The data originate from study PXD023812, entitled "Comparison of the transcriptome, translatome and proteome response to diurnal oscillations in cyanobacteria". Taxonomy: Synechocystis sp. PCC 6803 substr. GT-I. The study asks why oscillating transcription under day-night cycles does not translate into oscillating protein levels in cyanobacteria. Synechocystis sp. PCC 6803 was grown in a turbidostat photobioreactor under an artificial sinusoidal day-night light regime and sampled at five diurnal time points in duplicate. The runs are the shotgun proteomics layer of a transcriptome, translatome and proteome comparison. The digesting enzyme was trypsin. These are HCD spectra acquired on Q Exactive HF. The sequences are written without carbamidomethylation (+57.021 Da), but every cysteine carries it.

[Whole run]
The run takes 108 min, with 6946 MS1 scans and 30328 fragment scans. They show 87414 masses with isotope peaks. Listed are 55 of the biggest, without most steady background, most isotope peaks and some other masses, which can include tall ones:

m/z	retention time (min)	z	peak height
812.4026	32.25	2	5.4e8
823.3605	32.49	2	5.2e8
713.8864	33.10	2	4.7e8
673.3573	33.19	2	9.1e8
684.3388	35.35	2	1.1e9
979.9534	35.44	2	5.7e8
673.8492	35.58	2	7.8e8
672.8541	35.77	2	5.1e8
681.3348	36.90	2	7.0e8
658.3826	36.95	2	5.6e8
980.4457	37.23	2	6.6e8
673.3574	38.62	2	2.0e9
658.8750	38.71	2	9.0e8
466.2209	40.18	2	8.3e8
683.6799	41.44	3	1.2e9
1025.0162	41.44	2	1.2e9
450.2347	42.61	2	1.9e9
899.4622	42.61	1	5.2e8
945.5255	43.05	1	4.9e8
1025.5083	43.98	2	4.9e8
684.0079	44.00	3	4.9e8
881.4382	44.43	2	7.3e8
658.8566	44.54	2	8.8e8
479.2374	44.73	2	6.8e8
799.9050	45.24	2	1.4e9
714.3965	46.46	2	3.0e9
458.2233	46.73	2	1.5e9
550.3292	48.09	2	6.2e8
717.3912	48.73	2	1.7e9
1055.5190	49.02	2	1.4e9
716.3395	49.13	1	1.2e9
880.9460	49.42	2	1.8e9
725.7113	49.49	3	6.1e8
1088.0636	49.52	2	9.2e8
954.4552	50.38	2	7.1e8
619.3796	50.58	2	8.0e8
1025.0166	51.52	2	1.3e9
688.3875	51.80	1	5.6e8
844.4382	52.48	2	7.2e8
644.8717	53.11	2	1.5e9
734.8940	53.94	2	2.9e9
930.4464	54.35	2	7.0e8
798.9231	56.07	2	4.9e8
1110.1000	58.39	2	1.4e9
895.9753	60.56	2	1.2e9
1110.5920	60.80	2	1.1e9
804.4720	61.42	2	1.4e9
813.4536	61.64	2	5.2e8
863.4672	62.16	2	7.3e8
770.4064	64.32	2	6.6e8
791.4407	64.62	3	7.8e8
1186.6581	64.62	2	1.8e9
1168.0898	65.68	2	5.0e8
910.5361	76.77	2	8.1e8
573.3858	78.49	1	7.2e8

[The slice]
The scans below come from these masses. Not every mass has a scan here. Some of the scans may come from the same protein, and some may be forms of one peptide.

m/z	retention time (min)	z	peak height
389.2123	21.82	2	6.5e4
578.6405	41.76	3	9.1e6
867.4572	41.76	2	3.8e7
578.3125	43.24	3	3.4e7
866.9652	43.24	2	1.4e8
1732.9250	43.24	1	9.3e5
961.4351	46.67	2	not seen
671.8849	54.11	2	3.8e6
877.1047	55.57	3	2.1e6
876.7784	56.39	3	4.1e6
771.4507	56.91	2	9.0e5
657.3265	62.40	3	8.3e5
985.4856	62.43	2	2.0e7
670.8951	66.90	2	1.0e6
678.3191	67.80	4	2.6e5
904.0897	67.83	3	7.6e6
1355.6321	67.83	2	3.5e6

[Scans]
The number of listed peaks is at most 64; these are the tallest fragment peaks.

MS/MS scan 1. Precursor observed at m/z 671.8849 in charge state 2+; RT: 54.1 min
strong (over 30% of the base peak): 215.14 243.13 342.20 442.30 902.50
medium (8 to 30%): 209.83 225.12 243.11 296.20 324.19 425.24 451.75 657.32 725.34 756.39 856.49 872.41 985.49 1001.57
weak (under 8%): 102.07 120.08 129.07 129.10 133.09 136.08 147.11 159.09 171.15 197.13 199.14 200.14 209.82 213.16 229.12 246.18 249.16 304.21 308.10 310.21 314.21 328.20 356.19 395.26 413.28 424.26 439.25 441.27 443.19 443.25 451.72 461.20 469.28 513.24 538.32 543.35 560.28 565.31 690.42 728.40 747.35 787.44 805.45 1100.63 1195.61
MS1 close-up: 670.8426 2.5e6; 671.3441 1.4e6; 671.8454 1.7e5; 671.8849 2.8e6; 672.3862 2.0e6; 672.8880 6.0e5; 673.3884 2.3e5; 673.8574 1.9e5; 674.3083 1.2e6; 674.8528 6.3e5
Peak identities:
mz,ion
902.50,y8
243.13,b2
342.20,b3
215.14,a2
442.30,y4
324.19,b3-H2O
451.75,y8 2+
1001.57,y9
296.20,int VVP
225.12,b2-H2O
657.32,int PS(fo)FTPV
171.15,int VV-CO
197.13,int VP
461.20,int PS(fo)FT
1100.63,y10
246.18,y2
543.35,y5
538.32,b5
805.45,y7
147.11,y1
787.44,y7-H2O
690.42,y6
413.28,a4
213.16,int LV
314.21,a3
129.10,y1-H2O
199.14,int VV
441.27,b4
120.08,F immonium
Shortlist:
#1 ELVVPS(fo)FTPVVK, 0.90

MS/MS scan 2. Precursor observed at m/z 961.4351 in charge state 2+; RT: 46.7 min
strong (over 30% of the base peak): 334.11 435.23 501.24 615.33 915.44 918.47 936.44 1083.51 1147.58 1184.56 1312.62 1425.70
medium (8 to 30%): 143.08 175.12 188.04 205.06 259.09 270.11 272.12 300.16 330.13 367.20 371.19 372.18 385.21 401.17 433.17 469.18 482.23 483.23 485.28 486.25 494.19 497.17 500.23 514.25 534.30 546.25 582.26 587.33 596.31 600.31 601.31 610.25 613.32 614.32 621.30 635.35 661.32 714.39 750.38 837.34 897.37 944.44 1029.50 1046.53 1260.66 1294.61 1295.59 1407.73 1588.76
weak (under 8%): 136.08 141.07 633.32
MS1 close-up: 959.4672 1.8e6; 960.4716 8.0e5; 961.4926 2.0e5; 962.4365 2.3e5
Peak identities:
mz,ion
435.23,y3
1184.56,y10
936.44,y8
1312.62,y11
334.11,b3
1083.51,y9
1425.70,y12
205.06,b2
1295.59,y11-NH3
635.35,y5
175.12,y1
497.17,b4
1588.76,y13
469.18,a4
750.38,y6
582.26,a5
270.11,b3-CH4SO
1294.61,y11-H2O
610.25,b5
433.17,b4-CH4SO
534.30,y4
546.25,b5-CH4SO
136.08,Y immonium
141.07,b2-CH4SO
Shortlist:
#1 GM(ox)EYLQTFGEDTVPYR, 0.99

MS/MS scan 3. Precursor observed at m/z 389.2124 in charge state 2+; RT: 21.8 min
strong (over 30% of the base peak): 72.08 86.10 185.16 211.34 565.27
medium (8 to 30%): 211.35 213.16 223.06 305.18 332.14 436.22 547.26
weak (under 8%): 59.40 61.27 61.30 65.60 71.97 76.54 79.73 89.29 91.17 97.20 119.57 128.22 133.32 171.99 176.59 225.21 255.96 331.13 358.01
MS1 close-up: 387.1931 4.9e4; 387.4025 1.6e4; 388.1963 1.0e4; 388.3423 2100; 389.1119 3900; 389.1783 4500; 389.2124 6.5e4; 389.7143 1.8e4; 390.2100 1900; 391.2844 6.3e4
Peak identities:
mz,ion
72.08,V immonium
185.16,a2
86.10,L/I immonium
565.27,y5
213.16,b2
436.22,y4
305.18,y3
547.26,y5-H2O
Shortlist:
#1 VIEMGTK, 0.85

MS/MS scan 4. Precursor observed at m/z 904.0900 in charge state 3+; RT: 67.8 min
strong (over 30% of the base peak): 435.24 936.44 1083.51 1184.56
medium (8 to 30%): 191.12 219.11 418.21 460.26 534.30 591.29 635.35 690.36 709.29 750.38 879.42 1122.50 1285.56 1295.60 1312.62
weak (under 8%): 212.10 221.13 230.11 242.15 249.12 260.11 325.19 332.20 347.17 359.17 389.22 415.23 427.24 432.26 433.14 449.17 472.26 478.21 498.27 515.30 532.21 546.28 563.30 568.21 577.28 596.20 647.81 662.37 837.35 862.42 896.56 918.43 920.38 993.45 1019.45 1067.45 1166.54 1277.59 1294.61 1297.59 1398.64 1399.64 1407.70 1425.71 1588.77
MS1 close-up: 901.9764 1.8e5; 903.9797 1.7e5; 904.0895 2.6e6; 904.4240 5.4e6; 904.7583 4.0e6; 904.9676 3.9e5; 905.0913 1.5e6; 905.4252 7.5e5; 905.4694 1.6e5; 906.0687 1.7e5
Relative to scan 2, this peptide measures about 788.39 Da heavier. Recurring here: that scan's y5, y6, y8, y9, y10, y11, y12 and y13. Moved by the same mass: that scan's b2 to 993.45 (b10 here), b3 to 1122.50 (b11 here), b4 to 1285.56 (b12 here), b5 to 1398.64 (b13 here).
Peak identities:
mz,ion
435.24,y3
936.44,y8
1184.56,y10
1083.51,y9
750.38,y6
635.35,y5
219.11,b2
1312.62,y11
1122.50,b11
534.30,y4
591.29,b6
191.12,a2
879.42,y7
1295.60,y11-NH3
690.36,b7
1285.56,b12
460.26,b5
418.21,y3-NH3
242.15,int LQ
1294.61,y11-H2O
221.13,int TF-CO
432.26,a5
212.10,int QT-H2O
433.14,int N(deam)GME
862.42,b9
1425.71,y12
389.22,b4
993.45,b10
563.30,a6
647.81,y11-H2O 2+
332.20,b3
1399.64,b13 iso1
1398.64,b13
1407.70,y12-H2O
359.17,int GAMV
918.43,y8-H2O
249.12,int TF
1166.54,y10-H2O
1588.77,y13
260.11,int GAM
662.37,a7
230.11,int QT
449.17,int FGED
Shortlist:
#1 AFIGAMVN(deam)GMEYLQTFGEDTVPYR, 0.95

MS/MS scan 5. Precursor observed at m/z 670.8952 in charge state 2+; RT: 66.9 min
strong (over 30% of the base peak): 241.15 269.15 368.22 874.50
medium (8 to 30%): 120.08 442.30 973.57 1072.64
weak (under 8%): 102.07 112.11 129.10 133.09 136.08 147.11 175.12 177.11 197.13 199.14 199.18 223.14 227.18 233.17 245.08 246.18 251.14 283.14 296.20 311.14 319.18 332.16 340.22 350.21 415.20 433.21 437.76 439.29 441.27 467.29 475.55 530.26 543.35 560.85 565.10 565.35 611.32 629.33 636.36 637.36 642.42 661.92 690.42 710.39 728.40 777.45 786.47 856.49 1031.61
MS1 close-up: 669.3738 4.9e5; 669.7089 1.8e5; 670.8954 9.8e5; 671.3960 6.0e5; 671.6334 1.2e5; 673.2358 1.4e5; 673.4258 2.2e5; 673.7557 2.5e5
Against scan 1, this peptide measures about 1.98 Da lighter. Recurring here: scan 1's y1, y2, y4, y5 and y6.
Peak identities:
mz,ion
269.15,b2
874.50,y8
368.22,b3
241.15,a2
442.30,y4
973.57,y9
1072.64,y10
120.08,F immonium
437.76,y8 2+
433.21,int PSFT
340.22,a3
777.45,y7
629.33,int PSFTPV
543.35,y5
246.18,y2
856.49,y8-H2O
467.29,b4
296.20,int VVP
197.13,int VP
251.14,b2-H2O
147.11,y1
129.10,y1-H2O
350.21,b3-H2O
690.42,y6
199.14,int VV
530.26,int PSFTP
439.29,a4
332.16,int PSF
Shortlist:
#1 (+26)-ELVVPSFTPVVK, 0.85

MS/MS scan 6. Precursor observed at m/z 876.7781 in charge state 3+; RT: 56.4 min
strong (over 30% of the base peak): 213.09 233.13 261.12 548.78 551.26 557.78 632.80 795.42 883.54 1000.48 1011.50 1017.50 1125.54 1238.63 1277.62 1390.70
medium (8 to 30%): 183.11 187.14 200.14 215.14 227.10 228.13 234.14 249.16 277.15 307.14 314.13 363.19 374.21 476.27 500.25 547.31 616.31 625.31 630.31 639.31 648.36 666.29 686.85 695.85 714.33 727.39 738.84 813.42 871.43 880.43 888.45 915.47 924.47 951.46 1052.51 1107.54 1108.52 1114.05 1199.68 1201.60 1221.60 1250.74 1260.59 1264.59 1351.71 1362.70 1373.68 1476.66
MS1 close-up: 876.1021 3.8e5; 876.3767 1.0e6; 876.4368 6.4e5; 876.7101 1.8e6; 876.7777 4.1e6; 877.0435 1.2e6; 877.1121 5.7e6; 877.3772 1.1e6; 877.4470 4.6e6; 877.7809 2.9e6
Peak identities:
mz,ion
1017.50,b8
1125.54,y10
1238.63,y11
1277.62,b10
1011.50,y9
795.42,y7
1390.70,b11
1000.48,b8-NH3
557.78,b9 2+
233.13,int PY-CO
261.12,int PY
548.78,b9-H2O 2+
924.47,y8
648.36,y6
200.14,a2
228.13,b2
277.15,int YI
639.31,b10 2+
234.14,y2
1260.59,b10-NH3
374.21,int PYI
547.31,y5
1108.52,y10-NH3
476.27,y4
1221.60,y11-NH3
363.19,y3
1351.71,y12
871.43,b7-NH3
1362.70,a11
1373.68,b11-NH3
227.10,int EP
500.25,b8-H2O 2+
686.85,b11-H2O 2+
1107.54,y10-H2O
249.16,int YI-CO
695.85,b11 2+
Shortlist:
#1 QVFERDLEPYIINSEFTALESK, 0.99

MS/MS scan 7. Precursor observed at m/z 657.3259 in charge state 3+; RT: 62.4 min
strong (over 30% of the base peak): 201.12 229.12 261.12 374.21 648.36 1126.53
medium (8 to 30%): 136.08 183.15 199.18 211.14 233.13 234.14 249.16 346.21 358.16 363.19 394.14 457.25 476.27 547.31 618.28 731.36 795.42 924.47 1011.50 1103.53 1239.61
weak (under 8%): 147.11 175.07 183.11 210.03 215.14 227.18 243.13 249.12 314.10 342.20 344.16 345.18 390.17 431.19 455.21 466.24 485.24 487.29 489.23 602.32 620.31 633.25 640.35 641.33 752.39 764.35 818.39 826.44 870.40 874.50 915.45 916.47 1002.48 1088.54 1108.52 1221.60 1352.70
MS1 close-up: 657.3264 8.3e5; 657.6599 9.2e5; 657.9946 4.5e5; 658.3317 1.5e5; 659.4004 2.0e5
Compared with scan 6, the neutral mass is about 658.36 Da lighter. Recurring here: scan 6's y2, y3, y4, y5, y6, y7, y8 and y9.
Peak identities:
mz,ion
201.12,a2
1126.53,y10
261.12,int PY
229.12,b2
374.21,int PYI
648.36,y6
233.13,int PY-CO
795.42,y7
547.31,y5
731.36,b6
234.14,y2
1239.61,y11
476.27,y4
199.18,int II-CO
136.08,Y immonium
358.16,b3
924.47,y8
618.28,b5
363.19,y3
1011.50,y9
243.13,int LE
345.18,y3-H2O
487.29,int PYII
602.32,int PYIIN(deam)
1108.52,y10-H2O
1221.60,y11-H2O
215.14,int LE-CO
455.21,b4
620.31,y11 2+
147.11,y1
249.12,int FT
227.18,int II
342.20,int IIN(deam)
390.17,int EPY
1352.70,y12
Shortlist:
#1 DLEPYIIN(deam)SEFTALESK, 0.99

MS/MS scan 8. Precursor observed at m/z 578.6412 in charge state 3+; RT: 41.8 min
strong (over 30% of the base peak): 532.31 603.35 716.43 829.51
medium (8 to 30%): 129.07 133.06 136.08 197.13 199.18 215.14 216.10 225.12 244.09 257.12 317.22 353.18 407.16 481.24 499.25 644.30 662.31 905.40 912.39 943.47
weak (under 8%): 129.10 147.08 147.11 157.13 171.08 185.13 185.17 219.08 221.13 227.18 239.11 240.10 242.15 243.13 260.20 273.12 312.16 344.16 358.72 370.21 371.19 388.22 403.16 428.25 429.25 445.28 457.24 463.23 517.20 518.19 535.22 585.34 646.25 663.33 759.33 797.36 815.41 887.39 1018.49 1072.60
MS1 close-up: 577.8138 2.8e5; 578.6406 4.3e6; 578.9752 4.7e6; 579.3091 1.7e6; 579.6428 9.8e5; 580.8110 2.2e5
Peak identities:
mz,ion
603.35,y6
716.43,y7
829.51,y8
532.31,y5
353.18,b3-H2O
215.14,a2
244.09,int N(deam)Q
481.24,b4-H2O
136.08,Y immonium
317.22,y3
905.40,b7
257.12,int QQ
662.31,b5
644.30,b5-H2O
225.12,b2-H2O
499.25,b4
407.16,int QYN(deam)
199.18,int IL-CO
216.10,int SQ
147.11,y1
370.21,int IQQ
371.19,b3
445.28,y4
535.22,int QQYN(deam)
344.16,int ASQG
243.13,b2
428.25,y4-NH3
185.13,int LA
1018.49,b8
129.10,y1-H2O
242.15,int IQ
227.18,int IL
157.13,int LA-CO
887.39,b7-H2O
585.34,y6-H2O
273.12,int SQG
1072.60,y10
260.20,y2
759.33,b6-H2O
358.72,y7 2+
Shortlist:
#1 EIQQYN(deam)QILASQGLK, 0.95
#2 EIQQYNQ(deam)ILASQGLK, 0.05

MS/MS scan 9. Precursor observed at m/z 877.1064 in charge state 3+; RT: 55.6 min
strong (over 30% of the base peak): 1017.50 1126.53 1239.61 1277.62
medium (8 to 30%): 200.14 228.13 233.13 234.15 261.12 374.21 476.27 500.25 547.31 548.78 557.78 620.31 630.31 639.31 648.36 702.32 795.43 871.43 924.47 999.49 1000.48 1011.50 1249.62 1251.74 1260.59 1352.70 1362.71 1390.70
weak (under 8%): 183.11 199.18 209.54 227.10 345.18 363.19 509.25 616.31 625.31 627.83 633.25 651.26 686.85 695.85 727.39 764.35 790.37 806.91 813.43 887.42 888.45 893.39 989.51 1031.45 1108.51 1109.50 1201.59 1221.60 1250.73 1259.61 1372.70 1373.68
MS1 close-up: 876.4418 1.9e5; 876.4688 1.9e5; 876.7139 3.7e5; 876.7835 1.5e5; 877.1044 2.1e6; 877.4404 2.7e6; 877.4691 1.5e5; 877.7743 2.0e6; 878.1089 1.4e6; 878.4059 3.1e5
Compared with scan 6, this peptide measures about 0.98 Da heavier. Shared peaks include scan 6's y2, y3, y4, y5, y6, y7, y8 and y9. Moved by the same mass: that scan's y10 to 1126.53, y11 to 1239.61, y12 to 1352.70.
Peak identities:
mz,ion
1126.53,y10
1017.50,b8
1239.61,y11
1277.62,b10
557.78,b9 2+
1000.48,b8-NH3
261.12,int PY
233.13,int PY-CO
1390.70,b11
548.78,b9-H2O 2+
1011.50,y9
374.21,int PYI
1260.59,b10-NH3
639.31,b10 2+
630.31,b10-H2O 2+
200.14,a2
795.43,y7
924.47,y8
1352.70,y12
620.31,y11 2+
1249.62,a10
871.43,y15 2+
648.36,y6
476.27,y4
234.15,y2
500.25,b8-H2O 2+
228.13,b2
1362.71,a11
547.31,y5
999.49,b8-H2O
1373.68,b11-NH3
695.85,b11 2+
888.45,b7
1259.61,b10-H2O
363.19,y3
1201.59,y20 2+
227.10,int EP
686.85,b11-H2O 2+
509.25,b8 2+
1221.60,y11-H2O
989.51,a8
1372.70,b11-H2O
806.91,y14 2+
1108.51,y10-H2O
1109.50,y10-NH3
345.18,y3-H2O
Shortlist:
#1 QVFERDLEPYIIN(deam)SEFTALESK, 0.99

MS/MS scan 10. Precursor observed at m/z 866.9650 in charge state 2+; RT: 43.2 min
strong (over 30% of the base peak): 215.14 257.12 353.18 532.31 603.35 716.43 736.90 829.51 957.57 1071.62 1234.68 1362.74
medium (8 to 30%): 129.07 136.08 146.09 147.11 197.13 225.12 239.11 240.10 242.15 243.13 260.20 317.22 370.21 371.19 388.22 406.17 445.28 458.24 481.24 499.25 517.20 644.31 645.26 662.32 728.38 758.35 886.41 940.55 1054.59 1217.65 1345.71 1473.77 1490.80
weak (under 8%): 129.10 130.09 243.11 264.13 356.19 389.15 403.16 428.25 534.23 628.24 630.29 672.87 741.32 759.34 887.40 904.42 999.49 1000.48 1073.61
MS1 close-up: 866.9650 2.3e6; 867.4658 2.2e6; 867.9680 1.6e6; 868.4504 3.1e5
Against scan 8, the neutral mass is about 0.99 Da lighter. The peaks in common include scan 8's y1, y2, y3, y4, y5, y6, y7 and y8. Shifted by that mass: that scan's b7 to 904.42, y10 to 1071.62.
Peak identities:
mz,ion
716.43,y7
1071.62,y10
1234.68,y11
603.35,y6
532.31,y5
353.18,b3-H2O
829.51,y8
1362.74,y12
215.14,a2
257.12,int QQ
736.90,y13-H2O 2+
957.57,y9
481.24,b4-H2O
317.22,y3
225.12,b2-H2O
371.19,b3
1345.71,y12-NH3
370.21,int IQQ
499.25,b4
445.28,y4
147.11,y1
644.31,b5-H2O
758.35,b6-H2O
940.55,y9-NH3
136.08,Y immonium
406.17,int QYN
1054.59,y10-NH3
243.13,b2
242.15,int IQ
886.41,b7-H2O
662.32,b5
1473.77,y13-NH3
260.20,y2
1490.80,y13
1217.65,y11-NH3
130.09,y1-NH3
243.11,int NQ
672.87,y12-H2O 2+
887.40,b7-NH3
534.23,int QQYN
999.49,b8-H2O
1000.48,b8-NH3
428.25,y4-NH3
129.10,y1-H2O
904.42,b7
356.19,int NQI
Shortlist:
#1 EIQQYNQILASQGLK, 0.99

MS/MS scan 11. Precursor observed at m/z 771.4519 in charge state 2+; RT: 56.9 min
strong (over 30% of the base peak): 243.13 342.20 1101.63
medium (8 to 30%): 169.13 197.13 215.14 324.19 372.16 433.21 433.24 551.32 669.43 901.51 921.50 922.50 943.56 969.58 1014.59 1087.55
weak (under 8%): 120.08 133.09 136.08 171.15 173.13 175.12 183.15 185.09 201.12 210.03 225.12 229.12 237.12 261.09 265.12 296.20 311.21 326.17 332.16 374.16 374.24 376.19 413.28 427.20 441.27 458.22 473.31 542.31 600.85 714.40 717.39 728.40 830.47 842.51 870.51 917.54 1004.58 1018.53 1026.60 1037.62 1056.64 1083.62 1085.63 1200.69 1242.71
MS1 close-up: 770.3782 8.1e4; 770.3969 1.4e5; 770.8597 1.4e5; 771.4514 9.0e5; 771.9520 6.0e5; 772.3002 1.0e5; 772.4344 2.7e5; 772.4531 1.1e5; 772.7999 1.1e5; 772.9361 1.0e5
Compared with scan 1, this peptide measures about 199.13 Da heavier. Shared peaks include that scan's b2, b3 and b4. Moved by the same mass, divided by the ion's charge: scan 1's y7 to 1004.58 (y10 here), y8 to 1101.63 (y11 here), y8 2+ to 551.32 (y11 2+ here), y9 to 1200.69 (y12 here).
Peak identities:
mz,ion
1101.63,y11
342.20,b3
243.13,b2
669.43,y7
324.19,b3-H2O
215.14,a2
551.32,y11 2+
197.13,int VP
169.13,int VP-CO
433.21,int PSFT
296.20,int VVP
120.08,F immonium
374.24,y4
1004.58,y10
917.54,y9
600.85,y12 2+
1200.69,y12
441.27,b4
413.28,a4
185.09,int PS
225.12,b2-H2O
542.31,y11-H2O 2+
473.31,y5
332.16,int PSF
1083.62,y11-H2O
Shortlist:
#1 ELVVPSFTPVVK(me)VGG, 0.85

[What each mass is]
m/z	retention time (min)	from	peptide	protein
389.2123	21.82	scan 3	VIEMGTK	apcE
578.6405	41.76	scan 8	EIQQYN(deam)QILASQGLK (site uncertain)	apcE
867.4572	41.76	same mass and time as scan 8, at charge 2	EIQQYN(deam)QILASQGLK (site uncertain)	apcE
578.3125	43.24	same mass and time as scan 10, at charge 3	EIQQYNQILASQGLK	apcE
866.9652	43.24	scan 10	EIQQYNQILASQGLK	apcE
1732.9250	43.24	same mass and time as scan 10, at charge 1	EIQQYNQILASQGLK	apcE
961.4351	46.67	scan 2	GM(ox)EYLQTFGEDTVPYR	apcE
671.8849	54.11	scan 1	ELVVPS(fo)FTPVVK	apcE
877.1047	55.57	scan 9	QVFERDLEPYIIN(deam)SEFTALESK	apcE
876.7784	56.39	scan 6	QVFERDLEPYIINSEFTALESK	apcE
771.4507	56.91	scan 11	ELVVPSFTPVVK(me)VGG	apcE
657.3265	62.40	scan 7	DLEPYIIN(deam)SEFTALESK	apcE
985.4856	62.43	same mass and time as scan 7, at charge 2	DLEPYIIN(deam)SEFTALESK	apcE
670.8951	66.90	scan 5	(+26)-ELVVPSFTPVVK	apcE
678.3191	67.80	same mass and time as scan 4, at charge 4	AFIGAMVN(deam)GMEYLQTFGEDTVPYR	apcE
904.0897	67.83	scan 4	AFIGAMVN(deam)GMEYLQTFGEDTVPYR	apcE
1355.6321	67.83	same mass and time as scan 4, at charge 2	AFIGAMVN(deam)GMEYLQTFGEDTVPYR	apcE

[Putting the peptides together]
- Scans 1, 2, 3, 4, 5, 6, 7, 8, 9, 10 and 11: 8 peptides of Phycobiliprotein ApcE (apcE, Q55544). These scans cover residues 745-766, 800-806, 818-856 and 882-896 of its 896 residues.